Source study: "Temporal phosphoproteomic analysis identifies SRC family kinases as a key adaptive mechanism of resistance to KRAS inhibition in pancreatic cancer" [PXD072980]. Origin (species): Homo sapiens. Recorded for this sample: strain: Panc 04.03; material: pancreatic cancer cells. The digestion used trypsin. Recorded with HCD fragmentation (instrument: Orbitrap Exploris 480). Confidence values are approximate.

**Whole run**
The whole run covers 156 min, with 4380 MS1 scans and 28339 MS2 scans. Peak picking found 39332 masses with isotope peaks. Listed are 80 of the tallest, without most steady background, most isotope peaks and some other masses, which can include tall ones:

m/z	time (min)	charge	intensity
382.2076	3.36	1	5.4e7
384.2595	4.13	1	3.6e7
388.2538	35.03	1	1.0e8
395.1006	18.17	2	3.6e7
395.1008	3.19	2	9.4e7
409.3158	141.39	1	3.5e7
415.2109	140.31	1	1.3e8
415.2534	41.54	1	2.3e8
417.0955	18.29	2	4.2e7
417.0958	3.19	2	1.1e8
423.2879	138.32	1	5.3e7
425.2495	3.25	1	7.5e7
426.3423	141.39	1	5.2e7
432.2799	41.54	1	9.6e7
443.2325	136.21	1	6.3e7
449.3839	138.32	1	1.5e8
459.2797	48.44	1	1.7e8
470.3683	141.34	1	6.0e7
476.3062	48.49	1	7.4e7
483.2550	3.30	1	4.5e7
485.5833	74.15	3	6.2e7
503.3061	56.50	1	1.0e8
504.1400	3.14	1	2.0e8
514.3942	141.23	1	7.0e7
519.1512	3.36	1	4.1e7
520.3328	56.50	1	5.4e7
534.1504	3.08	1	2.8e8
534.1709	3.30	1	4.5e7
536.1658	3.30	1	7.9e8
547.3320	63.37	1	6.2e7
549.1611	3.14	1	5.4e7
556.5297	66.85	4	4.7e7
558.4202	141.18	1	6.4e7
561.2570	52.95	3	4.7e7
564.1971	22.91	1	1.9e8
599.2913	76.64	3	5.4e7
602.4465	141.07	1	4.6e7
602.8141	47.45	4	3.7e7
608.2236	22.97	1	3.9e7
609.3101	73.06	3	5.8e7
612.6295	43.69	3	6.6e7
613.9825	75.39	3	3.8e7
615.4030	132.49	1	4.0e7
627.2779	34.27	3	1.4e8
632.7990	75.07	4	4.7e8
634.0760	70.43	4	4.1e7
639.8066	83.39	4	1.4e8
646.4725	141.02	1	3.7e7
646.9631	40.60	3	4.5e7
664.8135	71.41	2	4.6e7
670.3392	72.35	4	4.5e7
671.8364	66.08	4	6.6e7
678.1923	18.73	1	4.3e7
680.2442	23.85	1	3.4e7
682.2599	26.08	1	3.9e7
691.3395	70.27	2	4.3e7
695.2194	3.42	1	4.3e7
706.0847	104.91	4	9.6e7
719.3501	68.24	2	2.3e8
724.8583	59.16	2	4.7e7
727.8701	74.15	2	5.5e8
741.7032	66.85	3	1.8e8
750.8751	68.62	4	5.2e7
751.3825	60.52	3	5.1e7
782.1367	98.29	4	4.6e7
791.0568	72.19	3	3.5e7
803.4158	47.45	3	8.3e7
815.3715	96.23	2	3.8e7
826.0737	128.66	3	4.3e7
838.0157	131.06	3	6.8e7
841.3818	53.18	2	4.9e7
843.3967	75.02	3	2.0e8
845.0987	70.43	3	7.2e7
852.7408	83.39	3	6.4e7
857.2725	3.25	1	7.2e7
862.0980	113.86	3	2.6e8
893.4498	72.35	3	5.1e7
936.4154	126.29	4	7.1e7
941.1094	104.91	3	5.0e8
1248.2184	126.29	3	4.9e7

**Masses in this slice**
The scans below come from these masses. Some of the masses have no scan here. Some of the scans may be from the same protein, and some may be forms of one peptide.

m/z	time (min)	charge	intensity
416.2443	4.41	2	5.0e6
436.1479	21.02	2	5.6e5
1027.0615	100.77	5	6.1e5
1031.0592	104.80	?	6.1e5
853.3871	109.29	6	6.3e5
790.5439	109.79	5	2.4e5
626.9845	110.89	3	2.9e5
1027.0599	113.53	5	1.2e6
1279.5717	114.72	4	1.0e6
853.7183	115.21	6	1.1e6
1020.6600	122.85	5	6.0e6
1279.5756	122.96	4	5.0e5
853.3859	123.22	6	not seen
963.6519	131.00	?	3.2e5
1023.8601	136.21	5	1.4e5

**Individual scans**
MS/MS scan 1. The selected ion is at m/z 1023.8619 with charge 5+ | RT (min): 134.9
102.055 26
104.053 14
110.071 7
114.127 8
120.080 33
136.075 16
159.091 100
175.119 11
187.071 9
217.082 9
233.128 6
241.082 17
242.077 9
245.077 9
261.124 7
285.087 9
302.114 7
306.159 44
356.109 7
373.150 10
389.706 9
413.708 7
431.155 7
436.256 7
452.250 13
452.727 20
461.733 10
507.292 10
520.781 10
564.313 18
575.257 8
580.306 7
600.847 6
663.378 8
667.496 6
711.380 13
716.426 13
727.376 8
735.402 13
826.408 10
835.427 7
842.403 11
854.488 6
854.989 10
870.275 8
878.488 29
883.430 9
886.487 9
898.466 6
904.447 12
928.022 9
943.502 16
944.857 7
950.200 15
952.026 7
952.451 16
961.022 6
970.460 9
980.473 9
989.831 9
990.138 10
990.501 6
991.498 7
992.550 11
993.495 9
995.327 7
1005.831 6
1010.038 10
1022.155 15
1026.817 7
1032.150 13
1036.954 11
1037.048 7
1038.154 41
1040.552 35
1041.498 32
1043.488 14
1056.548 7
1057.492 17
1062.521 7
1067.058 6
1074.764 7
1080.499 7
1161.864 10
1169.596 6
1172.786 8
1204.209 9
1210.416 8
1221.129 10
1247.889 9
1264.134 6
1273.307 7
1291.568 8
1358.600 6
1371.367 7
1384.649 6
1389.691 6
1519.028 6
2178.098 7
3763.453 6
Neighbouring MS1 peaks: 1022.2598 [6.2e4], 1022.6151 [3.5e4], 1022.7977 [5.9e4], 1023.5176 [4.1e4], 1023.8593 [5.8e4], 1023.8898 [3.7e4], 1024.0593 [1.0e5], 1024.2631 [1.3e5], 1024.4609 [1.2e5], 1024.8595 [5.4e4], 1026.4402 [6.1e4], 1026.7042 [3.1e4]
Peak assignments:
m/z 175.119: y1 +R
m/z 306.159: y2 +M
m/z 943.502: y9
m/z 1040.552: y10 +P
m/z 520.781: y10^2+
m/z 1169.596: y11 +E
m/z 878.488: y14^2+ +PGK(+304.21)
m/z 952.026: y15^2+ +F
m/z 1038.154: y24^3+
m/z 1291.568: y30^3+
m/z 436.256: b1 +(+304.21)-M
m/z 507.292: b2 +A
m/z 564.313: b3 +G
m/z 711.380: b4 +F
m/z 826.408: b5 +D
m/z 883.430: b6 +G
m/z 970.460: b7 +S
m/z 1041.498: b8 +A
m/z 1358.600: b10 +W(+15.99)D
m/z 952.451: b7-18
m/z 217.082: int(DE-28)
m/z 245.077: int(DE)
m/z 575.257: int(PPDHQ)
m/z 716.426: int(PGK(+304.21)E)
m/z 102.055: immonium E
m/z 104.053: immonium M
m/z 110.071: immonium H
m/z 120.080: immonium F
m/z 136.075: immonium Y
m/z 159.091: immonium W
Ranking:
- (+304.21)-MAGFDGSAW(+15.99)DEEEEEPPDHQY(+79.97)YNDFPGK(+304.21)EPPLGGVVDMR [0.85]
Protein: SHC-transforming protein 1 (SHC1, P29353)

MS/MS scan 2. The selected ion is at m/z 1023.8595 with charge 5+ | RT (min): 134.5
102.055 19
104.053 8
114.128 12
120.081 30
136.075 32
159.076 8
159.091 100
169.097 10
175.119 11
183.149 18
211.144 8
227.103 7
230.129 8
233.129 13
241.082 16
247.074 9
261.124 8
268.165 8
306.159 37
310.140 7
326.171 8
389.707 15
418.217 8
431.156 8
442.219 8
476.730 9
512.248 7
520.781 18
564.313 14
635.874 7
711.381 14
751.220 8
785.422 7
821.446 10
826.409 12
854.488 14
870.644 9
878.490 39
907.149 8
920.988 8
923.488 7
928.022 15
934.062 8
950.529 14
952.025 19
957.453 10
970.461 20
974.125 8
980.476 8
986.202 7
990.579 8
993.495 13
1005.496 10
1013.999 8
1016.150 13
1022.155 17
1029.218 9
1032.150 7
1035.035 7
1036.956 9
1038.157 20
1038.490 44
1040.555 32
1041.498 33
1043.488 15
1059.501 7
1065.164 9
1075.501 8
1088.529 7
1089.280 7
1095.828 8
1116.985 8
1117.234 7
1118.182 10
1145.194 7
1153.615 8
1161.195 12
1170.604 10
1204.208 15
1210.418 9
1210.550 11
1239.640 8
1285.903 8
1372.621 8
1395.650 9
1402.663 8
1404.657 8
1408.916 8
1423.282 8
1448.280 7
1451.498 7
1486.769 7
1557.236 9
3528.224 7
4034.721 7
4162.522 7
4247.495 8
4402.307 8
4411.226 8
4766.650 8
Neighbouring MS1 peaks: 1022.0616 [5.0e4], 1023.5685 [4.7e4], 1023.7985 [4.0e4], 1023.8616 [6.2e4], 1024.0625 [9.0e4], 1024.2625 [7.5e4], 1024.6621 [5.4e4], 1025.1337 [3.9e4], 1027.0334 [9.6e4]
Peak assignments:
m/z 175.119: y1 +R
m/z 306.159: y2 +M
m/z 1040.555: y10
m/z 520.781: y10^2+
m/z 878.490: y14^2+
m/z 952.025: y15^2+ +F
m/z 1038.157: y24^3+
m/z 564.313: b3 +(+304.21)-MAG
m/z 711.381: b4 +F
m/z 826.409: b5 +D
m/z 970.461: b7 +GS
m/z 1041.498: b8 +A
m/z 821.446: y13-17^2+
m/z 268.165: int(PLG)
m/z 310.140: int(PPD)
m/z 102.055: immonium E
m/z 104.053: immonium M
m/z 120.081: immonium F
m/z 136.075: immonium Y
m/z 159.091: immonium W
m/z 1038.490: y24^3+ M+1
Ranking:
- (+304.21)-MAGFDGSAW(+15.99)DEEEEEPPDHQY(+79.97)YNDFPGK(+304.21)EPPLGGVVDMR [0.45]
- (+304.21)-MAGFDGSAWDEEEEEPPDH(+15.99)QY(+79.97)YNDFPGK(+304.21)EPPLGGVVDMR [0.30]
- (+304.21)-MAGFDGSAWDEEEEEP(+15.99)PDHQY(+79.97)YNDFPGK(+304.21)EPPLGGVVDMR [0.10]
- (+304.21)-MAGFDGSAWDEEEEEPP(+15.99)DHQY(+79.97)YNDFPGK(+304.21)EPPLGGVVDMR [0.10]
Protein: SHC-transforming protein 1 (SHC1, P29353)

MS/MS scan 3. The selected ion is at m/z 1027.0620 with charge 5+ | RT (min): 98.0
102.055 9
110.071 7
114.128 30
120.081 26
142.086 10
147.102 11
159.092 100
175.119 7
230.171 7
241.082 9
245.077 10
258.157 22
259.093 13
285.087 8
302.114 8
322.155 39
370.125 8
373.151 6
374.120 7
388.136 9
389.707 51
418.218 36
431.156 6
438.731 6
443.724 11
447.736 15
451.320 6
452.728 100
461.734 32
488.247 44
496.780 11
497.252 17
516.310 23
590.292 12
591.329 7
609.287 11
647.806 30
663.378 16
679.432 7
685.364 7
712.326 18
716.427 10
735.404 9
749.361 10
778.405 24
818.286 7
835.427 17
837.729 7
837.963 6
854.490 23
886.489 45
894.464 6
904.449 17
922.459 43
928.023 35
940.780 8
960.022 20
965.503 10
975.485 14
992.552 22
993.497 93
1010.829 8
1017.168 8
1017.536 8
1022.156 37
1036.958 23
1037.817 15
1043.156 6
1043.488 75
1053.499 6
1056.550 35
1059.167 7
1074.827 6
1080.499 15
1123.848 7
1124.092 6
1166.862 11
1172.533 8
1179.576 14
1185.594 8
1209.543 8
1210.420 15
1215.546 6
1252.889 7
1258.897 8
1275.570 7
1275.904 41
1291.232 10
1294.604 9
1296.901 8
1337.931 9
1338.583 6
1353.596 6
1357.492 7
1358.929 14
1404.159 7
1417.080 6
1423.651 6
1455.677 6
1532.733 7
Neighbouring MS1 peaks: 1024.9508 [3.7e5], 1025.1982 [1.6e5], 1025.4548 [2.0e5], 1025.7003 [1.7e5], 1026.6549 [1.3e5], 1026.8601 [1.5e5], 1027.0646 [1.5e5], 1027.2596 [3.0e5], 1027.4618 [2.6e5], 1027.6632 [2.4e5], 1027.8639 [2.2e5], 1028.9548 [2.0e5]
Peak assignments:
m/z 175.119: y1 +R
m/z 322.155: y2 +M(+15.99)
m/z 749.361: y7
m/z 1056.550: y10 +PPL
m/z 1185.594: y11 +E
m/z 837.963: y13^2+ +GK(+304.21)
m/z 886.489: y14^2+ +P
m/z 591.329: y14^3+
m/z 960.022: y15^2+ +F
m/z 1017.536: y16^2+ +D
m/z 1043.488: y24^3+
m/z 1172.533: y27^3+ +EEE
m/z 1215.546: y28^3+ +E
m/z 1296.901: y30^3+ +DE
m/z 1358.929: y31^3+ +W
m/z 258.157: y2-64
m/z 685.364: y7-64
m/z 992.552: y10-64
m/z 854.490: y14-64^2+
m/z 928.023: y15-64^2+
m/z 516.310: b3-64
m/z 663.378: b4-64
m/z 778.405: b5-64
m/z 835.427: b6-64
m/z 922.459: b7-64
m/z 993.497: b8-64
m/z 1179.576: b9-64
m/z 1294.604: b10-64
m/z 1423.651: b11-64
m/z 370.125: int(EEE-18)
m/z 373.151: int(AWD)
m/z 374.120: int(DEE)
m/z 388.136: int(EEE)
m/z 431.156: int(WDE)
m/z 716.427: int(PGK(+304.21)E)
m/z 818.286: int(PPDHQY(+79.97))
m/z 102.055: immonium E
m/z 110.071: immonium H
m/z 120.081: immonium F
m/z 159.092: immonium W
Ranking:
- (+304.21)-M(+15.99)AGFDGSAWDEEEEEPPDHQY(+79.97)YNDFPGK(+304.21)EPPLGGVVDM(+15.99)R [0.50]
- (+304.21)-M(+15.99)AGFDGSAWDEEEEEPPDHQYY(+79.97)NDFPGK(+304.21)EPPLGGVVDM(+15.99)R [0.35]
Protein: SHC-transforming protein 1 (SHC1, P29353)

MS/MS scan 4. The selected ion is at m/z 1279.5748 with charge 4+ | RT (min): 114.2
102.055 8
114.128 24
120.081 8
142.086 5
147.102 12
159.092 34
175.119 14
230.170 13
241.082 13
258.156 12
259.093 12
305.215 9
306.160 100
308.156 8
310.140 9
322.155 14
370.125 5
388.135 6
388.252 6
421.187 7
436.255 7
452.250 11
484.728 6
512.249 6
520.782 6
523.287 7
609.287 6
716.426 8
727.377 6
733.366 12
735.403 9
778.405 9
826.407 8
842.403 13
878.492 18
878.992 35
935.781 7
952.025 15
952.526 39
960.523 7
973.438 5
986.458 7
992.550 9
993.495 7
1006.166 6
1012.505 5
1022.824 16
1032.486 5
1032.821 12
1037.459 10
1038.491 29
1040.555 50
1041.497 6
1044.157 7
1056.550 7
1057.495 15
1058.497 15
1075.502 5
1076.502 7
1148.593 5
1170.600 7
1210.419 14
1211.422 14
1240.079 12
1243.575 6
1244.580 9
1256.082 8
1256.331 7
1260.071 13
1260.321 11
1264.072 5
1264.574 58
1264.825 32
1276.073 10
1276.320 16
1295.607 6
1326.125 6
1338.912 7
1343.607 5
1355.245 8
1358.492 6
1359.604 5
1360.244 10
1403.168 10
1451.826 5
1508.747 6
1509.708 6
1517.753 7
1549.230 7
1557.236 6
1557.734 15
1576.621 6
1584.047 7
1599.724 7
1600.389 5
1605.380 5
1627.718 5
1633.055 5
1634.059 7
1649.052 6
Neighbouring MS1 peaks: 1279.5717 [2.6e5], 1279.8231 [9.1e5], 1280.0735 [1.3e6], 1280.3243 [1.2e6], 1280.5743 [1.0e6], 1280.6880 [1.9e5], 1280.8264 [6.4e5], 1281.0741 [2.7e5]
Peak assignments:
m/z 175.119: y1 +R
m/z 306.160: y2 +M
m/z 421.187: y3 +D
m/z 733.366: y7
m/z 1040.555: y10 +PPL
m/z 520.782: y10^2+
m/z 878.492: y14^2+
m/z 952.025: y15^2+ +F
m/z 452.250: b1 +(+304.21)-M(+15.99)
m/z 523.287: b2 +A
m/z 727.377: b4 +GF
m/z 842.403: b5 +D
m/z 986.458: b7 +GS
m/z 1057.495: b8 +A
m/z 1243.575: b9 +W
m/z 778.405: b5-64
m/z 993.495: b8-64
m/z 310.140: int(PPD)
m/z 370.125: int(EEE-18)
m/z 388.135: int(EEE)
m/z 716.426: int(PGK(+304.21)E)
m/z 102.055: immonium E
m/z 120.081: immonium F
m/z 159.092: immonium W
m/z 305.215: tag ion
m/z 878.992: y14^2+ M+1
m/z 1058.497: b8 M+1
m/z 1244.580: b9 M+1
Ranking:
- (+304.21)-M(+15.99)AGFDGSAWDEEEEEPPDHQY(+79.97)YNDFPGK(+304.21)EPPLGGVVDMR [0.45]
- (+304.21)-M(+15.99)AGFDGSAWDEEEEEPPDHQYY(+79.97)NDFPGK(+304.21)EPPLGGVVDMR [0.45]
Protein: SHC-transforming protein 1 (SHC1, P29353)

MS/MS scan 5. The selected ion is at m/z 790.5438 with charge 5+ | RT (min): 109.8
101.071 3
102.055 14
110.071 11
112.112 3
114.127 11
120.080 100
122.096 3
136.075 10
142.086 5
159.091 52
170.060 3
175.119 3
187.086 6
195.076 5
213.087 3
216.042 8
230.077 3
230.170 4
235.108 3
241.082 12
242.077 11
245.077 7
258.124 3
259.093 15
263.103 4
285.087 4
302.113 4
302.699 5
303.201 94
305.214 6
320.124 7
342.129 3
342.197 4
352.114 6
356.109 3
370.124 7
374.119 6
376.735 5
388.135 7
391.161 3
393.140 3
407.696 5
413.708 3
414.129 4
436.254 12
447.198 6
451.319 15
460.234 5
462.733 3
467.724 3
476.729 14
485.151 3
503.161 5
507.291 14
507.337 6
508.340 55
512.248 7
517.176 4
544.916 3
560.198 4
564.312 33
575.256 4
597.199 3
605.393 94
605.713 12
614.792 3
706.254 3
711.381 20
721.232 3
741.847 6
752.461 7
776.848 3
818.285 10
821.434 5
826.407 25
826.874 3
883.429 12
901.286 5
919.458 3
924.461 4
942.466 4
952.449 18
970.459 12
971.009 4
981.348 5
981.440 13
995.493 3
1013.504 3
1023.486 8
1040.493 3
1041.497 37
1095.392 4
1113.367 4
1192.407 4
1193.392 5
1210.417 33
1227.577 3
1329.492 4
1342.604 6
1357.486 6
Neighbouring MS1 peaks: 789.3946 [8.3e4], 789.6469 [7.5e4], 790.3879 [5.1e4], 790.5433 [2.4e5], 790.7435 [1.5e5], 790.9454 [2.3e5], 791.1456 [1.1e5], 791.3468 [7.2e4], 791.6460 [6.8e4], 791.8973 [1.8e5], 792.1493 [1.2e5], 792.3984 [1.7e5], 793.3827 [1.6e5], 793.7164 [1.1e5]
Relative to scan 1, the neutral mass is about 1166.59 Da lighter. Recurring here: scan 1's b1, b2, b3, b4, b5, b6, b7 and b8.
Peak assignments:
m/z 451.319: y1 +K(+304.21)
m/z 508.340: y2 +G
m/z 605.393: y3 +P
m/z 303.201: y3^2+
m/z 752.461: y4 +F
m/z 376.735: y4^2+
m/z 826.874: y10^2+
m/z 981.440: y13^2+ +PPD
m/z 436.254: b1 +(+304.21)-M
m/z 507.291: b2 +A
m/z 564.312: b3 +G
m/z 711.381: b4 +F
m/z 826.407: b5 +D
m/z 883.429: b6 +G
m/z 970.459: b7 +S
m/z 1041.497: b8 +A
m/z 1227.577: b9 +W
m/z 1342.604: b10 +D
m/z 952.449: b7-18
m/z 1023.486: b8-18
m/z 942.466: a7
m/z 1013.504: a8
m/z 213.087: int(PD)
m/z 230.077: int(ND)
m/z 235.108: int(FD-28)
m/z 241.082: int(EE-18)
m/z 245.077: int(DE)
m/z 258.124: int(AW)
m/z 259.093: int(EE)
m/z 263.103: int(FD)
m/z 302.113: int(WD)
m/z 320.124: int(GFD)
m/z 356.109: int(DEE-18)
m/z 370.124: int(EEE-18)
m/z 374.119: int(DEE)
m/z 388.135: int(EEE)
m/z 391.161: int(AGFD)
m/z 447.198: int(PPDH)
m/z 503.161: int(DEEE)
m/z 517.176: int(EEEE)
m/z 560.198: int(WDEE)
m/z 575.256: int(PPDHQ)
m/z 101.071: immonium Q
m/z 102.055: immonium E
m/z 110.071: immonium H
m/z 120.080: immonium F
m/z 136.075: immonium Y
m/z 159.091: immonium W
m/z 216.042: immonium Y(ph)
m/z 305.214: tag ion
Ranking:
- (+304.21)-MAGFDGSAWDEEEEEPPDHQYY(+79.97)NDFPGK(+304.21) [0.60]
- (+304.21)-MAGFDGSAWDEEEEEPPDHQY(+79.97)YNDFPGK(+304.21) [0.40]
Protein: SHC-transforming protein 1 (SHC1, P29353)

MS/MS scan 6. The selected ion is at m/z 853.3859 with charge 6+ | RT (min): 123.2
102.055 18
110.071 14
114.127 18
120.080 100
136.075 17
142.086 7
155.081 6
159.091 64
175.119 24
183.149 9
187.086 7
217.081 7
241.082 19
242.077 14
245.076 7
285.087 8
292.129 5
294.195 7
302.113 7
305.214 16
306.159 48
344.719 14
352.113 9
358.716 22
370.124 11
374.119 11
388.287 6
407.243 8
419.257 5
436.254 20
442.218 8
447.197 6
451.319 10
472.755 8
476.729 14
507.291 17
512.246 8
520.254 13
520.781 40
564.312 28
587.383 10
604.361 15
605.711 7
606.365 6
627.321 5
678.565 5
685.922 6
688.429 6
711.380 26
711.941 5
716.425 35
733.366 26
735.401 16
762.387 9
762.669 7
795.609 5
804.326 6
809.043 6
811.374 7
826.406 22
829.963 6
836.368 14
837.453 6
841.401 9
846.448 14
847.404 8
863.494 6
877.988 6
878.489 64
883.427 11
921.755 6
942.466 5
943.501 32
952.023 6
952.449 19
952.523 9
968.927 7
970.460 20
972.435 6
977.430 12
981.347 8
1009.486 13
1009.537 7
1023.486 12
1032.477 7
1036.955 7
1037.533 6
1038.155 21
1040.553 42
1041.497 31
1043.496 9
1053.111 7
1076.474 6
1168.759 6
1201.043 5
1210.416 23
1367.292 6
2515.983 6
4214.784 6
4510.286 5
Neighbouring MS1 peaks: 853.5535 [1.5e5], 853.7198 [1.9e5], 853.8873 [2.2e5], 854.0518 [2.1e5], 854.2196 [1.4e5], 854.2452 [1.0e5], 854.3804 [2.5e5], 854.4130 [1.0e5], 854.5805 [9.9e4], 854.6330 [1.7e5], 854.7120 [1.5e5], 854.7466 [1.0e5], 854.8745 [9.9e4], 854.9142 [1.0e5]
Same neutral mass as scan 1, at another charge, but 12 min earlier. A modification may sit on another residue here, which would move the fragments between the two sites. The peaks in common include scan 1's b6, y1, y2, y9, y10, y10^2+, y14^2+ and y15^2+.
Peak assignments:
m/z 175.119: y1 +R
m/z 306.159: y2 +M
m/z 520.254: y4 +VD
m/z 733.366: y7 +GGV
m/z 846.448: y8 +L
m/z 943.501: y9 +P
m/z 1040.553: y10 +P
m/z 520.781: y10^2+
m/z 829.963: y13^2+ +GK(+304.21)E
m/z 878.489: y14^2+ +P
m/z 952.023: y15^2+ +F
m/z 1009.537: y16^2+ +D
m/z 436.254: b1 +(+304.21)-M
m/z 507.291: b2 +A
m/z 564.312: b3 +G
m/z 711.380: b4 +F
m/z 826.406: b5 +D
m/z 883.427: b6 +G
m/z 952.449: b7-98
m/z 1023.486: b8-98
m/z 155.081: int(PG)
m/z 217.081: int(DE-28)
m/z 245.076: int(DE)
m/z 292.129: int(QY)
m/z 374.119: int(DEE)
m/z 447.197: int(PPDH)
m/z 587.383: int(PGK(+304.21))
m/z 716.425: int(PGK(+304.21)E)
m/z 804.326: int(PDHQYY)
m/z 102.055: immonium E
m/z 110.071: immonium H
m/z 120.080: immonium F
m/z 136.075: immonium Y
m/z 159.091: immonium W
m/z 305.214: tag ion
m/z 952.523: y15^2+ M+1
Ranking:
- (+304.21)-MAGFDGS(+79.97)AW(+15.99)DEEEEEPPDHQYYNDFPGK(+304.21)EPPLGGVVDMR [0.65]
- (+304.21)-MAGFDGS(+79.97)AWDEEEEEPPDH(+15.99)QYYNDFPGK(+304.21)EPPLGGVVDMR [0.20]
- (+304.21)-MAGFDGS(+79.97)AWDEEEEEP(+15.99)PDHQYYNDFPGK(+304.21)EPPLGGVVDMR [0.05]
- (+304.21)-MAGFDGS(+79.97)AWDEEEEEPP(+15.99)DHQYYNDFPGK(+304.21)EPPLGGVVDMR [0.05]
Protein: SHC-transforming protein 1 (SHC1, P29353)

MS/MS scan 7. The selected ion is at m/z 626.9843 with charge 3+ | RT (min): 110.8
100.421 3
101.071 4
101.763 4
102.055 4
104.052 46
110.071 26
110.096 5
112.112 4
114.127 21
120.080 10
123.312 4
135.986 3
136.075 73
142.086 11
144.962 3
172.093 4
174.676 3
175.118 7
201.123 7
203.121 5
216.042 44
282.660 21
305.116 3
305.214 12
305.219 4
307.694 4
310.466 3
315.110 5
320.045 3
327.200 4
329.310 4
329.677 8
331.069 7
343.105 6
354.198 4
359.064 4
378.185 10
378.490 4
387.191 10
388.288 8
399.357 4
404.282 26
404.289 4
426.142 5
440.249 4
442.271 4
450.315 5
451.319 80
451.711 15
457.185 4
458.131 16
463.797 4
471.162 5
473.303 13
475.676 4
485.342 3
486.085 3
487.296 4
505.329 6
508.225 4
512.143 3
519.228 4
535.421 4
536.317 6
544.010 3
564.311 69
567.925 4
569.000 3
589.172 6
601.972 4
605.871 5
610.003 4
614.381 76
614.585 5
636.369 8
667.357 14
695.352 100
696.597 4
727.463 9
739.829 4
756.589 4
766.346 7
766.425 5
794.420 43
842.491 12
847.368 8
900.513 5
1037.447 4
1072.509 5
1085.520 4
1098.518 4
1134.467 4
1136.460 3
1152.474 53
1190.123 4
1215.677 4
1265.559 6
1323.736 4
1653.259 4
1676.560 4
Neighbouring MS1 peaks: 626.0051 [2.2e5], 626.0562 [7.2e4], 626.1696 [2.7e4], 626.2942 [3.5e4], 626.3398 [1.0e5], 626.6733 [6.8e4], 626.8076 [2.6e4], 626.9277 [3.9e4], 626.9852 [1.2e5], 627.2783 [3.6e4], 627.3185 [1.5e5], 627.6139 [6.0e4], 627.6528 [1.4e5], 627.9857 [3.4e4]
Peak assignments:
m/z 451.319: y1 +K(+304.21)
m/z 614.381: y2 +Y
m/z 307.694: y2^2+
m/z 727.463: y3 +L
m/z 842.491: y4 +D
m/z 1085.520: y5 +Y(+79.97)
m/z 404.282: b1 +(+304.21)-V
m/z 564.311: b2 +C(+57.02)
m/z 695.352: b3 +M
m/z 794.420: b4 +V
m/z 1037.447: b5 +Y(+79.97)
m/z 1152.474: b6 +D
m/z 1265.559: b7 +L
m/z 1134.467: b6-18
m/z 536.317: a2
m/z 667.357: a3
m/z 766.425: a4
m/z 315.110: int(VY(+79.97)-28)
m/z 331.069: int(Y(+79.97)D-28)
m/z 343.105: int(VY(+79.97))
m/z 359.064: int(Y(+79.97)D)
m/z 458.131: int(VY(+79.97)D)
m/z 589.172: int(MVY(+79.97)D)
m/z 104.052: immonium M
m/z 136.075: immonium Y
m/z 216.042: immonium Y(ph)
m/z 305.214: tag ion
Ranking:
- (+304.21)-VC(+57.02)MVY(+79.97)DLYK(+304.21) [0.99]
Protein: Bifunctional purine biosynthesis protein ATIC (ATIC, P31939)

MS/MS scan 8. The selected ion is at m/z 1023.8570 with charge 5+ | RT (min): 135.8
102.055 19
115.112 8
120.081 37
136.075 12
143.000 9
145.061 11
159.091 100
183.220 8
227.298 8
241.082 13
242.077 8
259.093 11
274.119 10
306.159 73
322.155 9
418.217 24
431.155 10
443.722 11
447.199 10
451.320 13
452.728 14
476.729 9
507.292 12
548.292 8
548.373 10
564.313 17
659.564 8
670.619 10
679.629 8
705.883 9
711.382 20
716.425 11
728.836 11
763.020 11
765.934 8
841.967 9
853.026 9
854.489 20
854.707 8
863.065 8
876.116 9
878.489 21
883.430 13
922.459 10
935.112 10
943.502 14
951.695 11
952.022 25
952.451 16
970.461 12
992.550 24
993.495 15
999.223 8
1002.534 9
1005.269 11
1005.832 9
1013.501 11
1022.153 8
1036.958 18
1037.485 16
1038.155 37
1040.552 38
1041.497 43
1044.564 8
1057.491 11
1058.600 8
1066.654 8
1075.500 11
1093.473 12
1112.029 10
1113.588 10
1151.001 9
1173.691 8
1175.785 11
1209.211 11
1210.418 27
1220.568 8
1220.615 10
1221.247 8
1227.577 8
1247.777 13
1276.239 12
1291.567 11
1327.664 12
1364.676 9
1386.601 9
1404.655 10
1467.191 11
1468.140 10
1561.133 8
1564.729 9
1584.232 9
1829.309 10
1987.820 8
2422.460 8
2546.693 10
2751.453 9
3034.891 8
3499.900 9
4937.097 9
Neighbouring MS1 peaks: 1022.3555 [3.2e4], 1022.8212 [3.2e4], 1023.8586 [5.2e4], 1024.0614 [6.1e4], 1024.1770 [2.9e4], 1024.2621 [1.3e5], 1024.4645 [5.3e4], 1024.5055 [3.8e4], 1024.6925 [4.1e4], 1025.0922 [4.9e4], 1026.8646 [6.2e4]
Same precursor as scan 1. A modification may sit on another residue here, which would move the fragments between the two sites. The peaks in common include scan 1's b6, b7, b8, y2, y9, y10, y14^2+ and y15^2+.
Peak assignments:
m/z 306.159: y2 +MR
m/z 943.502: y9
m/z 1040.552: y10 +P
m/z 878.489: y14^2+
m/z 952.022: y15^2+ +F
m/z 1564.729: y24^2+
m/z 507.292: b2 +(+304.21)-MA
m/z 564.313: b3 +G
m/z 711.382: b4 +F
m/z 883.430: b6 +DG
m/z 970.461: b7 +S
m/z 1041.497: b8 +A
m/z 1227.577: b9 +W
m/z 1987.820: b15
m/z 952.451: b7-18
m/z 1013.501: a8
m/z 431.155: int(WDE)
m/z 716.425: int(PGK(+304.21)E)
m/z 102.055: immonium E
m/z 120.081: immonium F
m/z 136.075: immonium Y
m/z 159.091: immonium W
Ranking:
- (+304.21)-MAGFDGSAWDEEEEEPPDH(+15.99)QY(+79.97)YNDFPGK(+304.21)EPPLGGVVDMR [0.55]
- (+304.21)-MAGFDGSAWDEEEEEP(+15.99)PDHQY(+79.97)YNDFPGK(+304.21)EPPLGGVVDMR [0.15]
- (+304.21)-MAGFDGSAWDEEEEEPP(+15.99)DHQY(+79.97)YNDFPGK(+304.21)EPPLGGVVDMR [0.15]
Protein: SHC-transforming protein 1 (SHC1, P29353)

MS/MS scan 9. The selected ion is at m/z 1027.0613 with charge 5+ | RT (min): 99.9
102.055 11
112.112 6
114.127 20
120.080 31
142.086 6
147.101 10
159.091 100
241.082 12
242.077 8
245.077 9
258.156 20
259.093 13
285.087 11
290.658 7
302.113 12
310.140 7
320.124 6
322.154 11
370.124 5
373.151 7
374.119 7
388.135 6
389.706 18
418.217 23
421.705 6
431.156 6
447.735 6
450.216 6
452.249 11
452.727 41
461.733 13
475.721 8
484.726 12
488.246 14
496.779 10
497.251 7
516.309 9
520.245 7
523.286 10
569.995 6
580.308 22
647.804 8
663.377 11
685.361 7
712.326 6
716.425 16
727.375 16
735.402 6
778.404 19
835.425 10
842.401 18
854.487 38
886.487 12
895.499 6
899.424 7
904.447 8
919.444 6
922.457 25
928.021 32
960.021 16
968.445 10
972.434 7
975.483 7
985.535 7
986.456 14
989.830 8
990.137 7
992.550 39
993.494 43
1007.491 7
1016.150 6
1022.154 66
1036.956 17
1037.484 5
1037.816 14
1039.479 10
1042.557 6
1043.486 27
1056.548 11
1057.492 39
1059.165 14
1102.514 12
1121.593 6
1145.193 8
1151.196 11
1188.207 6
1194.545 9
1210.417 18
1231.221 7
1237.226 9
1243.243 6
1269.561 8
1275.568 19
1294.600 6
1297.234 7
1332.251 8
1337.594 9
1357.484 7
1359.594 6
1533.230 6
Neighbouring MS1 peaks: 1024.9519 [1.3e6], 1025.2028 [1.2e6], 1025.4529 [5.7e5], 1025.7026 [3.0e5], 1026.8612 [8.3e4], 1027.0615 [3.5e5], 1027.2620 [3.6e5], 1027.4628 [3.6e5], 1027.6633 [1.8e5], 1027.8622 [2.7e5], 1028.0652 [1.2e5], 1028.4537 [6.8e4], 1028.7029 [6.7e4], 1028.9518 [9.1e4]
Peak assignments:
m/z 322.154: y2 +M(+15.99)R
m/z 1056.548: y10
m/z 886.487: y14^2+
m/z 960.021: y15^2+ +F
m/z 1043.486: y24^3+
m/z 452.249: b1 +(+304.21)-M(+15.99)
m/z 523.286: b2 +A
m/z 580.308: b3 +G
m/z 727.375: b4 +F
m/z 842.401: b5 +D
m/z 899.424: b6 +G
m/z 986.456: b7 +S
m/z 1057.492: b8 +A
m/z 258.156: y2-64
m/z 685.361: y7-64
m/z 895.499: y9-64
m/z 992.550: y10-64
m/z 1121.593: y11-64
m/z 854.487: y14-64^2+
m/z 928.021: y15-64^2+
m/z 516.309: b3-64
m/z 663.377: b4-64
m/z 778.404: b5-64
m/z 835.425: b6-64
m/z 922.457: b7-64
m/z 968.445: b7-18
m/z 993.494: b8-64
m/z 1039.479: b8-18
m/z 1294.600: b10-64
m/z 310.140: int(PPD)
m/z 320.124: int(GFD)
m/z 370.124: int(EEE-18)
m/z 373.151: int(AWD)
m/z 374.119: int(DEE)
m/z 388.135: int(EEE)
m/z 431.156: int(WDE)
m/z 716.425: int(PGK(+304.21)E)
m/z 102.055: immonium E
m/z 120.080: immonium F
m/z 159.091: immonium W
Ranking:
- (+304.21)-M(+15.99)AGFDGSAWDEEEEEPPDHQY(+79.97)YNDFPGK(+304.21)EPPLGGVVDM(+15.99)R [0.45]
- (+304.21)-M(+15.99)AGFDGSAWDEEEEEPPDHQYY(+79.97)NDFPGK(+304.21)EPPLGGVVDM(+15.99)R [0.45]
Protein: SHC-transforming protein 1 (SHC1, P29353)

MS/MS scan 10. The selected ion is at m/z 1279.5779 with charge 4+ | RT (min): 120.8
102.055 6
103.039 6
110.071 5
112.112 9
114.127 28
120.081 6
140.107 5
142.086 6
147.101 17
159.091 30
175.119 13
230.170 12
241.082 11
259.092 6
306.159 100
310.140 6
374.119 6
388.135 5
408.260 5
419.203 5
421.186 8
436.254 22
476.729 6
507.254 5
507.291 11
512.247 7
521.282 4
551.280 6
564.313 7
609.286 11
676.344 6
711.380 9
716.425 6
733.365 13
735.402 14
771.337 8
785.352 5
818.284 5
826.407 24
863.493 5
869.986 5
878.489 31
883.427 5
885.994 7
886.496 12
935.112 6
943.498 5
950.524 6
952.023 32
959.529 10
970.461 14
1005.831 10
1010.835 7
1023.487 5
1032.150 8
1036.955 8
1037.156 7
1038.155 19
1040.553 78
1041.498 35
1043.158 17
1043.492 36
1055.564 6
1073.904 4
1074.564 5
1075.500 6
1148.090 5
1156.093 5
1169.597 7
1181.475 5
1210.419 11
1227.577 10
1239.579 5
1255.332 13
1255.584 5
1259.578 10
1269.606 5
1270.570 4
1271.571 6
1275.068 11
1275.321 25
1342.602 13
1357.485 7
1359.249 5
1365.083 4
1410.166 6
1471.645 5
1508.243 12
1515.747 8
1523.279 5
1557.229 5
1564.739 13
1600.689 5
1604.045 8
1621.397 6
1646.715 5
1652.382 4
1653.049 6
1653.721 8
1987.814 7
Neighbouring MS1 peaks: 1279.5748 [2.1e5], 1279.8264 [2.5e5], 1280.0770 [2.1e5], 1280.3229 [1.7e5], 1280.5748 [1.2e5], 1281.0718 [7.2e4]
The same neutral mass as scan 1, in a different charge state, but 14 min earlier. A modification may sit on another residue here, which would move the fragments between the two sites. Shared peaks include that scan's b8, y1, y2, y9, y10, y11, y14^2+ and y15^2+.
Peak assignments:
m/z 175.119: y1 +R
m/z 306.159: y2 +M
m/z 421.186: y3 +D
m/z 676.344: y6 +GVV
m/z 733.365: y7 +G
m/z 943.498: y9 +PL
m/z 1040.553: y10 +P
m/z 1169.597: y11 +E
m/z 878.489: y14^2+ +PGK(+304.21)
m/z 952.023: y15^2+ +F
m/z 1148.090: y18^2+ +YND
m/z 1269.606: y19^2+ +Y(+79.97)
m/z 1410.166: y21^2+ +H(+15.99)Q
m/z 1564.739: y24^2+ +PPD
m/z 1043.492: y24^3+
m/z 436.254: b1 +(+304.21)-M
m/z 507.291: b2 +A
m/z 564.313: b3 +G
m/z 711.380: b4 +F
m/z 826.407: b5 +D
m/z 883.427: b6 +G
m/z 970.461: b7 +S
m/z 1041.498: b8 +A
m/z 1227.577: b9 +W
m/z 1342.602: b10 +D
m/z 1471.645: b11 +E
m/z 1600.689: b12 +E
m/z 1987.814: b15 +EEE
m/z 1359.249: b29^3+
m/z 1604.045: b37^3+
m/z 1023.487: b8-18
m/z 408.260: a1
m/z 1275.068: precursor-18^4+
m/z 1275.321: precursor-17^4+
m/z 241.082: int(EE-18)
m/z 259.092: int(EE)
m/z 310.140: int(PPD)
m/z 374.119: int(DEE)
m/z 388.135: int(EEE)
m/z 716.425: int(PGK(+304.21)E)
m/z 102.055: immonium E
m/z 110.071: immonium H
m/z 120.081: immonium F
m/z 159.091: immonium W
Ranking:
- (+304.21)-MAGFDGSAWDEEEEEPPDH(+15.99)QY(+79.97)YNDFPGK(+304.21)EPPLGGVVDMR [0.80]
- (+304.21)-MAGFDGSAWDEEEEEP(+15.99)PDHQY(+79.97)YNDFPGK(+304.21)EPPLGGVVDMR [0.10]
- (+304.21)-MAGFDGSAWDEEEEEPP(+15.99)DHQY(+79.97)YNDFPGK(+304.21)EPPLGGVVDMR [0.10]
Protein: SHC-transforming protein 1 (SHC1, P29353)

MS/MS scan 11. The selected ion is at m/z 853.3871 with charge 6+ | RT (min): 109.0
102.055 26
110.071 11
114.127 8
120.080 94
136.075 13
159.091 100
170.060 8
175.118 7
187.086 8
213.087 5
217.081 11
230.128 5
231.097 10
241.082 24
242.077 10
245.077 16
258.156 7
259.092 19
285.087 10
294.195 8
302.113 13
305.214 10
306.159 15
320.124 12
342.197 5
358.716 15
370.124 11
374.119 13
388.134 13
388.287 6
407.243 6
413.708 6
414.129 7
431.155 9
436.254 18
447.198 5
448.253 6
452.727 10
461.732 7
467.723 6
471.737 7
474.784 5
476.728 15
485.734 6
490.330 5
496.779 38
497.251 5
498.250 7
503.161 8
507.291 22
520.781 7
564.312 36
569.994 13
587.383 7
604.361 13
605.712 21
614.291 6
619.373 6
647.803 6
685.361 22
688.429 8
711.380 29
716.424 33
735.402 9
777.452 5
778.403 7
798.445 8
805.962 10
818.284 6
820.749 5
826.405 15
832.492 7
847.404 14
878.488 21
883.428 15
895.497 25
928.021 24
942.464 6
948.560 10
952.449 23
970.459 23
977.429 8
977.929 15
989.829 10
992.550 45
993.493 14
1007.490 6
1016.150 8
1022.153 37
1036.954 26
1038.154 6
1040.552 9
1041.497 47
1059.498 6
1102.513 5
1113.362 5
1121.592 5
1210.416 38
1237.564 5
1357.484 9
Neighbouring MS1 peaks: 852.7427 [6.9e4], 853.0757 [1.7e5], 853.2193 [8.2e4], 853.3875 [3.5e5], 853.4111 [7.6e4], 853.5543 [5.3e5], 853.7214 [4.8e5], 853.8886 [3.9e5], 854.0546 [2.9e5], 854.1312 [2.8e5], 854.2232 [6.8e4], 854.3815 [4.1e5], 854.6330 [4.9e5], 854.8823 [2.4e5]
Peak assignments:
m/z 175.118: y1 +R
m/z 306.159: y2 +M
m/z 1040.552: y10
m/z 520.781: y10^2+
m/z 878.488: y14^2+
m/z 1038.154: y24^3+
m/z 436.254: b1 +(+304.21)-M
m/z 507.291: b2 +A
m/z 564.312: b3 +G
m/z 711.380: b4 +F
m/z 826.405: b5 +D
m/z 883.428: b6 +G
m/z 970.459: b7 +S
m/z 1041.497: b8 +A
m/z 952.449: b7-18
m/z 942.464: a7
m/z 320.124: int(GFD)
m/z 370.124: int(EEE-18)
m/z 374.119: int(DEE)
m/z 388.134: int(EEE)
m/z 447.198: int(PPDH)
m/z 503.161: int(DEEE)
m/z 587.383: int(PGK(+304.21))
m/z 619.373: int(GK(+304.21)E)
m/z 716.424: int(PGK(+304.21)E)
m/z 818.284: int(PPDHQY(+79.97))
m/z 102.055: immonium E
m/z 110.071: immonium H
m/z 120.080: immonium F
m/z 136.075: immonium Y
m/z 159.091: immonium W
m/z 305.214: tag ion
Ranking:
- (+304.21)-MAGFDGSAW(+15.99)DEEEEEPPDHQY(+79.97)YNDFPGK(+304.21)EPPLGGVVDMR [0.30]
- (+304.21)-MAGFDGSAWDEEEEEPPDH(+15.99)QY(+79.97)YNDFPGK(+304.21)EPPLGGVVDMR [0.30]
- (+304.21)-MAGFDGSAWDEEEEEP(+15.99)PDHQY(+79.97)YNDFPGK(+304.21)EPPLGGVVDMR [0.10]
- (+304.21)-MAGFDGSAWDEEEEEPP(+15.99)DHQY(+79.97)YNDFPGK(+304.21)EPPLGGVVDMR [0.10]
Protein: SHC-transforming protein 1 (SHC1, P29353), if the peptide is right

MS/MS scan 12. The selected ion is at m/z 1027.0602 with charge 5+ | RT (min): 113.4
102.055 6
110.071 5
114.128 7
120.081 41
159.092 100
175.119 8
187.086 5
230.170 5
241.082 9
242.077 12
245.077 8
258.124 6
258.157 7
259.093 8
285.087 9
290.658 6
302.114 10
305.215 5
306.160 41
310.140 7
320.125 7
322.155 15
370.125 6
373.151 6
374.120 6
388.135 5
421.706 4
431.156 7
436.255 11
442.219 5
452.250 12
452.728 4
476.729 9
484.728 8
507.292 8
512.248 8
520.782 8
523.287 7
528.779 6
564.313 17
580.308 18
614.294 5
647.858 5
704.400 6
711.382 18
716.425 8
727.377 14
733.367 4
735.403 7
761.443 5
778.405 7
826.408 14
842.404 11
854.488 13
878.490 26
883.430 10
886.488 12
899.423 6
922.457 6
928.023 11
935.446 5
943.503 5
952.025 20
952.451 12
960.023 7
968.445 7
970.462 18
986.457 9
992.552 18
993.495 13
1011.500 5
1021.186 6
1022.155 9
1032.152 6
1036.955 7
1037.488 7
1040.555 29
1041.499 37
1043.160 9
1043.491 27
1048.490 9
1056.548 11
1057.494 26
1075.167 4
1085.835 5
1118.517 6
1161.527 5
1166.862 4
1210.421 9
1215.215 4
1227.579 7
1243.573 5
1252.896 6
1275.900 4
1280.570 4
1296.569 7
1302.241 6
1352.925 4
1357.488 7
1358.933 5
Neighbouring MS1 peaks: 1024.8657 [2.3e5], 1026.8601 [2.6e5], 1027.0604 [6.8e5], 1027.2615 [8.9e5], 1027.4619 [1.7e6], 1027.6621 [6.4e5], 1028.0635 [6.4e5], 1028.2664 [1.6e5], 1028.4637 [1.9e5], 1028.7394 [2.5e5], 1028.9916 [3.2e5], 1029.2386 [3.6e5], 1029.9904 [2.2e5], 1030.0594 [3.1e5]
Peak assignments:
m/z 175.119: y1 +R
m/z 306.160: y2 +M
m/z 733.367: y7
m/z 943.503: y9 +PL
m/z 1040.555: y10 +P
m/z 520.782: y10^2+
m/z 886.488: y14^2+
m/z 960.023: y15^2+ +F
m/z 1043.491: y24^3+
m/z 1358.933: y31^3+
m/z 452.250: b1 +(+304.21)-M(+15.99)
m/z 523.287: b2 +A
m/z 580.308: b3 +G
m/z 727.377: b4 +F
m/z 842.404: b5 +D
m/z 899.423: b6 +G
m/z 986.457: b7 +S
m/z 1057.494: b8 +A
m/z 1243.573: b9 +W
m/z 778.405: b5-64
m/z 922.457: b7-64
m/z 968.445: b7-18
m/z 993.495: b8-64
m/z 310.140: int(PPD)
m/z 320.125: int(GFD)
m/z 370.125: int(EEE-18)
m/z 373.151: int(AWD)
m/z 374.120: int(DEE)
m/z 388.135: int(EEE)
m/z 431.156: int(WDE)
m/z 716.425: int(GK(+304.21)EP)
m/z 102.055: immonium E
m/z 110.071: immonium H
m/z 120.081: immonium F
m/z 159.092: immonium W
m/z 305.215: tag ion
Ranking:
- (+304.21)-M(+15.99)AGFDGSAWDEEEEEPPDHQY(+79.97)YNDFP(+15.99)GK(+304.21)EPPLGGVVDMR [0.35]
- (+304.21)-M(+15.99)AGFDGSAWDEEEEEPPDH(+15.99)QY(+79.97)YNDFPGK(+304.21)EPPLGGVVDMR [0.20]
- (+304.21)-M(+15.99)AGFDGSAW(+15.99)DEEEEEPPDHQY(+79.97)YNDFPGK(+304.21)EPPLGGVVDMR [0.15]
- (+304.21)-M(+15.99)AGFDGSAWDEEEEEP(+15.99)PDHQY(+79.97)YNDFPGK(+304.21)EPPLGGVVDMR [0.05]
Protein: SHC-transforming protein 1 (SHC1, P29353), if the peptide is right

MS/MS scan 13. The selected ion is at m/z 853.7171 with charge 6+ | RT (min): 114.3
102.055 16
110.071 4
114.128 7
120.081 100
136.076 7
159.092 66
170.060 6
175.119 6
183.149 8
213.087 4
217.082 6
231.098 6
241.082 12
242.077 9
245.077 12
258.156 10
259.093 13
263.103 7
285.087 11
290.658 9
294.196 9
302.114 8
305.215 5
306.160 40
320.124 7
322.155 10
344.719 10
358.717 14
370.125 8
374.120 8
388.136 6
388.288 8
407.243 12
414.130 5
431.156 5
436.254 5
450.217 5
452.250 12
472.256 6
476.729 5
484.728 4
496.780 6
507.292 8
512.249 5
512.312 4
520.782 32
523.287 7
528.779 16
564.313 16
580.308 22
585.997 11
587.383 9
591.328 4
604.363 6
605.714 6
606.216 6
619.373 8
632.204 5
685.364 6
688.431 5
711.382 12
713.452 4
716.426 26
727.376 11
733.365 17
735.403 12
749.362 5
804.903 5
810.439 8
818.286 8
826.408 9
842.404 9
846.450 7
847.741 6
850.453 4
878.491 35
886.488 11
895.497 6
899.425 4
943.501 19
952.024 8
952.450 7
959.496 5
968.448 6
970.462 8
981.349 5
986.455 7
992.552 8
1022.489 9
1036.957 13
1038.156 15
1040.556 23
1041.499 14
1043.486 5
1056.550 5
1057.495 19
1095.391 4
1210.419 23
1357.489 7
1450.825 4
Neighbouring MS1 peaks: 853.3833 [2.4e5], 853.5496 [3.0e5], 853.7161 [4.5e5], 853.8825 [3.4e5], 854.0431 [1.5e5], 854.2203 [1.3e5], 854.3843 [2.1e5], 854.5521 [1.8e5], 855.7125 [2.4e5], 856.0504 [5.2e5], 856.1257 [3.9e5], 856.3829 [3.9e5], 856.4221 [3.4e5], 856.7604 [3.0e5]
Peak assignments:
m/z 175.119: y1 +R
m/z 306.160: y2 +M
m/z 733.365: y7
m/z 846.450: y8 +L
m/z 943.501: y9 +P
m/z 472.256: y9^2+
m/z 1040.556: y10 +P
m/z 520.782: y10^2+
m/z 878.491: y14^2+
m/z 585.997: y14^3+
m/z 952.024: y15^2+ +F
m/z 711.382: y17^3+ +ND
m/z 1038.156: y24^3+
m/z 452.250: b1 +(+304.21)-M(+15.99)
m/z 523.287: b2 +A
m/z 580.308: b3 +G
m/z 727.376: b4 +F
m/z 842.404: b5 +D
m/z 899.425: b6 +G
m/z 986.455: b7 +S
m/z 1057.495: b8 +A
m/z 968.448: b7-18
m/z 213.087: int(PD)
m/z 217.082: int(DE-28)
m/z 231.098: int(EE-28)
m/z 241.082: int(EE-18)
m/z 245.077: int(DE)
m/z 259.093: int(EE)
m/z 263.103: int(FD)
m/z 302.114: int(WD)
m/z 320.124: int(GFD)
m/z 370.125: int(EEE-18)
m/z 374.120: int(DEE)
m/z 388.136: int(EEE)
m/z 431.156: int(WDE)
m/z 587.383: int(PGK(+304.21))
m/z 619.373: int(GK(+304.21)E)
m/z 716.426: int(PGK(+304.21)E)
m/z 102.055: immonium E
m/z 110.071: immonium H
m/z 120.081: immonium F
m/z 136.076: immonium Y
m/z 159.092: immonium W
m/z 305.215: tag ion
Ranking:
- (+304.21)-M(+15.99)AGFDGSAWDEEEEEPPDHQYY(+79.97)NDFPGK(+304.21)EPPLGGVVDMR isolated at M+2 [0.45]
- (+304.21)-M(+15.99)AGFDGSAWDEEEEEPPDHQY(+79.97)YNDFPGK(+304.21)EPPLGGVVDMR isolated at M+2 [0.45]
Protein: SHC-transforming protein 1 (SHC1, P29353)

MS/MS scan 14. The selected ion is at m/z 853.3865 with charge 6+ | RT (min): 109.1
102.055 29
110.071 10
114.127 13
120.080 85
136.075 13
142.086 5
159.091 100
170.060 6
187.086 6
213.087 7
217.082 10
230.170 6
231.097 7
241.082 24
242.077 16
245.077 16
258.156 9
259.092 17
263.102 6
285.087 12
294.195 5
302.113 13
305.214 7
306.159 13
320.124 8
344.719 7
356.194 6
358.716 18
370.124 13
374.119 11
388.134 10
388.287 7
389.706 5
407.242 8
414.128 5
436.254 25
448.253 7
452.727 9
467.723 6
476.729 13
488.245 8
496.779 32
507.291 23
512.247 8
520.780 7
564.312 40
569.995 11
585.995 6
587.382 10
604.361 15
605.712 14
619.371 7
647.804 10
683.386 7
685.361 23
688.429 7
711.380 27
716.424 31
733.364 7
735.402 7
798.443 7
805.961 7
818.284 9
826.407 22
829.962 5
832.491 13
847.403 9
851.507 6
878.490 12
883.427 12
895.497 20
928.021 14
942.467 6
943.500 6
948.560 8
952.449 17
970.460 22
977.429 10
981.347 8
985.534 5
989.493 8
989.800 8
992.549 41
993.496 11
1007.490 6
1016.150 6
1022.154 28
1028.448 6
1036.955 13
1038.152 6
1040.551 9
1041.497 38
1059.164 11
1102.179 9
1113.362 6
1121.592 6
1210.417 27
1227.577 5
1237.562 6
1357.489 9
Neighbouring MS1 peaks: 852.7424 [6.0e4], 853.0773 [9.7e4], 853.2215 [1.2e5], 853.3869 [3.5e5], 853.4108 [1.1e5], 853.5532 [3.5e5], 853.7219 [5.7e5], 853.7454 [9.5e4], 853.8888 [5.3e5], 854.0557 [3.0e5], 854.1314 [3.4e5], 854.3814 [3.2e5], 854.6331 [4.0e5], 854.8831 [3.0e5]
Peak assignments:
m/z 306.159: y2 +MR
m/z 733.364: y7
m/z 943.500: y9 +PL
m/z 1040.551: y10 +P
m/z 520.780: y10^2+
m/z 829.962: y13^2+ +GK(+304.21)E
m/z 878.490: y14^2+ +P
m/z 585.995: y14^3+
m/z 436.254: b1 +(+304.21)-M
m/z 507.291: b2 +A
m/z 564.312: b3 +G
m/z 711.380: b4 +F
m/z 826.407: b5 +D
m/z 883.427: b6 +G
m/z 970.460: b7 +S
m/z 1041.497: b8 +A
m/z 1227.577: b9 +W
m/z 952.449: b7-18
m/z 683.386: a4
m/z 942.467: a7
m/z 320.124: int(GFD)
m/z 370.124: int(EEE-18)
m/z 374.119: int(DEE)
m/z 388.134: int(EEE)
m/z 587.382: int(PGK(+304.21))
m/z 619.371: int(GK(+304.21)E)
m/z 716.424: int(PGK(+304.21)E)
m/z 102.055: immonium E
m/z 110.071: immonium H
m/z 120.080: immonium F
m/z 136.075: immonium Y
m/z 159.091: immonium W
m/z 305.214: tag ion
Ranking:
- (+304.21)-MAGFDGSAWDEEEEEPPDH(+15.99)QY(+79.97)YNDFPGK(+304.21)EPPLGGVVDMR [0.35]
- (+304.21)-MAGFDGSAW(+15.99)DEEEEEPPDHQY(+79.97)YNDFPGK(+304.21)EPPLGGVVDMR [0.25]
- (+304.21)-MAGFDGSAWDEEEEEPPDHQY(+79.97)YNDFP(+15.99)GK(+304.21)EPPLGGVVDMR [0.10]
- (+304.21)-MAGFDGSAWDEEEEEP(+15.99)PDHQY(+79.97)YNDFPGK(+304.21)EPPLGGVVDMR [0.10]
Protein: SHC-transforming protein 1 (SHC1, P29353), if the peptide is right

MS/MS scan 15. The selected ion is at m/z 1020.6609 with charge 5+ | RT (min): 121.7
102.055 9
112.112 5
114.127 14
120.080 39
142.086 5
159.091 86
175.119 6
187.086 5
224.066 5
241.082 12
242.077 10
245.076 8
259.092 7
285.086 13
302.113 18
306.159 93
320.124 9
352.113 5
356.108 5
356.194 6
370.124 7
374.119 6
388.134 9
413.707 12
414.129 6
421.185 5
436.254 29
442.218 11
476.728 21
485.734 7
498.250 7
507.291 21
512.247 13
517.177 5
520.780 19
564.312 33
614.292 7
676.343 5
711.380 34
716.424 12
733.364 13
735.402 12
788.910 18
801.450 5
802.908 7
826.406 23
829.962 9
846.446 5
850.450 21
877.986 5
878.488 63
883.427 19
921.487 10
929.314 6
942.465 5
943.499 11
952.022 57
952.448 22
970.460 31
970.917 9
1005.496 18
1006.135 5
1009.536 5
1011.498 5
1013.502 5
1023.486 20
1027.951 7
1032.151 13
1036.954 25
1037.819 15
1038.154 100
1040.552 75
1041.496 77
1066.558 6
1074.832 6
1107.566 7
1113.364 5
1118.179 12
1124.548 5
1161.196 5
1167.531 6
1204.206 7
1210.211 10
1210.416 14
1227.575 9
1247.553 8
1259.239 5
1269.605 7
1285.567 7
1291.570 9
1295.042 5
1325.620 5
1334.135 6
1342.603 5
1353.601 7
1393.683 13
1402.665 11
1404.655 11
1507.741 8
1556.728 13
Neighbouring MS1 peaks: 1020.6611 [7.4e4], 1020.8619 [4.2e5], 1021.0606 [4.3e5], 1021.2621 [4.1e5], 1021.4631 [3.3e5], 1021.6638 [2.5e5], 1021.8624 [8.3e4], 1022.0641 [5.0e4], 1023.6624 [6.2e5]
Compared with scan 1, the neutral mass is about 16.00 Da lighter. Shared peaks include that scan's y2, y9, y10, y10^2+, y14^2+, y15^2+, y24^3+ and y30^3+. Moved by the same mass: that scan's b10 to 1342.603.
Peak assignments:
m/z 175.119: y1 +R
m/z 306.159: y2 +M
m/z 421.185: y3 +D
m/z 676.343: y6 +GVV
m/z 733.364: y7 +G
m/z 846.446: y8 +L
m/z 943.499: y9 +P
m/z 1040.552: y10 +P
m/z 520.780: y10^2+
m/z 801.450: y12^2+ +K(+304.21)E
m/z 829.962: y13^2+ +G
m/z 878.488: y14^2+ +P
m/z 952.022: y15^2+ +F
m/z 1009.536: y16^2+ +D
m/z 1066.558: y17^2+ +N
m/z 1269.605: y19^2+ +YY(+79.97)
m/z 1556.728: y24^2+
m/z 1038.154: y24^3+
m/z 1210.211: y28^3+
m/z 1291.570: y30^3+ +DE
m/z 1353.601: y31^3+ +W
m/z 436.254: b1 +(+304.21)-M
m/z 507.291: b2 +A
m/z 564.312: b3 +G
m/z 711.380: b4 +F
m/z 826.406: b5 +D
m/z 883.427: b6 +G
m/z 970.460: b7 +S
m/z 1041.496: b8 +A
m/z 1227.575: b9 +W
m/z 1342.603: b10 +D
m/z 952.448: b7-18
m/z 1023.486: b8-18
m/z 942.465: a7
m/z 1013.502: a8
m/z 241.082: int(EE-18)
m/z 245.076: int(DE)
m/z 259.092: int(EE)
m/z 302.113: int(WD)
m/z 320.124: int(GFD)
m/z 356.108: int(DEE-18)
m/z 370.124: int(EEE-18)
m/z 374.119: int(DEE)
m/z 388.134: int(EEE)
m/z 517.177: int(EEEE)
m/z 716.424: int(PGK(+304.21)E)
m/z 102.055: immonium E
m/z 120.080: immonium F
m/z 159.091: immonium W
Ranking:
- (+304.21)-MAGFDGSAWDEEEEEPPDHQYY(+79.97)NDFPGK(+304.21)EPPLGGVVDMR [0.55]
- (+304.21)-MAGFDGSAWDEEEEEPPDHQY(+79.97)YNDFPGK(+304.21)EPPLGGVVDMR [0.45]
Protein: SHC-transforming protein 1 (SHC1, P29353)

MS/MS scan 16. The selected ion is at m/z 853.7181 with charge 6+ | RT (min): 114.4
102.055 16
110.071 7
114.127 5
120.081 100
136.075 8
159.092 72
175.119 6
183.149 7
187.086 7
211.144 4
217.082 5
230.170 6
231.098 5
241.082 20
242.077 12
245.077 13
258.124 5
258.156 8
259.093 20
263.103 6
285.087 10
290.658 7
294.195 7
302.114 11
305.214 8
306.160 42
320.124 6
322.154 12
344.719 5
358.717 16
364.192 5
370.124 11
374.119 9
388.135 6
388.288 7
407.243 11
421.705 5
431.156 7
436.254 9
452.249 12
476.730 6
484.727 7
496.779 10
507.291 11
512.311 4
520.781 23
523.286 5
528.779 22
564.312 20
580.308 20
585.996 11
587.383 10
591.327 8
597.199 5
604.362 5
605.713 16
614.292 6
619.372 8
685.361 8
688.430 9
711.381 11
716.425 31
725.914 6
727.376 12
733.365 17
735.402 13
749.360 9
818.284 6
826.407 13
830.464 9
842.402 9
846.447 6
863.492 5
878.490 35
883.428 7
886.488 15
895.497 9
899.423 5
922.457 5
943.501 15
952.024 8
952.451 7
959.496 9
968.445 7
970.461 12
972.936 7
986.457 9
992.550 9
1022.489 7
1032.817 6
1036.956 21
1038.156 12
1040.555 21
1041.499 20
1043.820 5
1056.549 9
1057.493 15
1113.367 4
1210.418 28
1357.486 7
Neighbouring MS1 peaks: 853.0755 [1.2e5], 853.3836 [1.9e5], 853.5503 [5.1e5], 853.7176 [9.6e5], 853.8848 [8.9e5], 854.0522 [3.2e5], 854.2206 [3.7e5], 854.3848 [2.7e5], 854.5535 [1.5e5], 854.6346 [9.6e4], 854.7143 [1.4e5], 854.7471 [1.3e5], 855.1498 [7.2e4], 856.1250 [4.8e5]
Peak assignments:
m/z 175.119: y1 +R
m/z 306.160: y2 +M
m/z 733.365: y7
m/z 846.447: y8 +L
m/z 943.501: y9 +P
m/z 1040.555: y10 +P
m/z 520.781: y10^2+
m/z 878.490: y14^2+
m/z 585.996: y14^3+
m/z 952.024: y15^2+ +F
m/z 711.381: y17^3+ +ND
m/z 1038.156: y24^3+
m/z 452.249: b1 +(+304.21)-M(+15.99)
m/z 523.286: b2 +A
m/z 580.308: b3 +G
m/z 727.376: b4 +F
m/z 842.402: b5 +D
m/z 899.423: b6 +G
m/z 986.457: b7 +S
m/z 1057.493: b8 +A
m/z 922.457: b7-64
m/z 968.445: b7-18
m/z 183.149: int(PL-28)
m/z 211.144: int(PL)
m/z 217.082: int(DE-28)
m/z 231.098: int(EE-28)
m/z 241.082: int(EE-18)
m/z 245.077: int(DE)
m/z 258.124: int(AW)
m/z 259.093: int(EE)
m/z 263.103: int(FD)
m/z 302.114: int(WD)
m/z 320.124: int(GFD)
m/z 370.124: int(EEE-18)
m/z 374.119: int(DEE)
m/z 388.135: int(EEE)
m/z 431.156: int(WDE)
m/z 587.383: int(PGK(+304.21))
m/z 619.372: int(GK(+304.21)E)
m/z 716.425: int(PGK(+304.21)E)
m/z 102.055: immonium E
m/z 110.071: immonium H
m/z 120.081: immonium F
m/z 136.075: immonium Y
m/z 159.092: immonium W
m/z 305.214: tag ion
Ranking:
- (+304.21)-M(+15.99)AGFDGSAWDEEEEEPPDHQYY(+79.97)NDFPGK(+304.21)EPPLGGVVDMR isolated at M+2 [0.45]
- (+304.21)-M(+15.99)AGFDGSAWDEEEEEPPDHQY(+79.97)YNDFPGK(+304.21)EPPLGGVVDMR isolated at M+2 [0.45]
Protein: SHC-transforming protein 1 (SHC1, P29353)

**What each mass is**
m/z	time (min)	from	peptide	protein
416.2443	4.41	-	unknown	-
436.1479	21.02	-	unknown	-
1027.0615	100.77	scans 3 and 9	(+304.21)-M(+15.99)AGFDGSAWDEEEEEPPDHQY(+79.97)YNDFPGK(+304.21)EPPLGGVVDM(+15.99)R (site uncertain)	SHC1
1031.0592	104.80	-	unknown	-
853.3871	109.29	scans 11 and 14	(+304.21)-MAGFDGSAWDEEEEEPPDH(+15.99)QY(+79.97)YNDFPGK(+304.21)EPPLGGVVDMR (only a guess)	SHC1, if the peptide is right
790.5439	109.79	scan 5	(+304.21)-MAGFDGSAWDEEEEEPPDHQYY(+79.97)NDFPGK(+304.21) (site uncertain)	SHC1
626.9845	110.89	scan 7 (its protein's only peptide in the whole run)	(+304.21)-VC(+57.02)MVY(+79.97)DLYK(+304.21)	ATIC (rests on one peptide)
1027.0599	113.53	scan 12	(+304.21)-M(+15.99)AGFDGSAWDEEEEEPPDHQY(+79.97)YNDFP(+15.99)GK(+304.21)EPPLGGVVDMR (only a guess)	SHC1, if the peptide is right
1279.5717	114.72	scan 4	(+304.21)-M(+15.99)AGFDGSAWDEEEEEPPDHQY(+79.97)YNDFPGK(+304.21)EPPLGGVVDMR (site uncertain)	SHC1
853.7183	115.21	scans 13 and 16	(+304.21)-M(+15.99)AGFDGSAWDEEEEEPPDHQYY(+79.97)NDFPGK(+304.21)EPPLGGVVDMR isolated at M+2 (site uncertain)	SHC1
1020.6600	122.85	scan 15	(+304.21)-MAGFDGSAWDEEEEEPPDHQYY(+79.97)NDFPGK(+304.21)EPPLGGVVDMR (site uncertain)	SHC1
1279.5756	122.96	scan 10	(+304.21)-MAGFDGSAWDEEEEEPPDH(+15.99)QY(+79.97)YNDFPGK(+304.21)EPPLGGVVDMR (site uncertain)	SHC1
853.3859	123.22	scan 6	(+304.21)-MAGFDGS(+79.97)AW(+15.99)DEEEEEPPDHQYYNDFPGK(+304.21)EPPLGGVVDMR (site uncertain)	SHC1
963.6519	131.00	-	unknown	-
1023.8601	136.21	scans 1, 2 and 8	(+304.21)-MAGFDGSAW(+15.99)DEEEEEPPDHQY(+79.97)YNDFPGK(+304.21)EPPLGGVVDMR	SHC1

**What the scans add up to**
- Scans 1, 2, 3, 4, 5, 6, 8, 9, 10, 13, 15 and 16: 2 peptides of SHC-transforming protein 1 (SHC1, P29353). These scans cover residues 329-367 of its 583 residues. Scans 11, 12 and 14 may belong here too.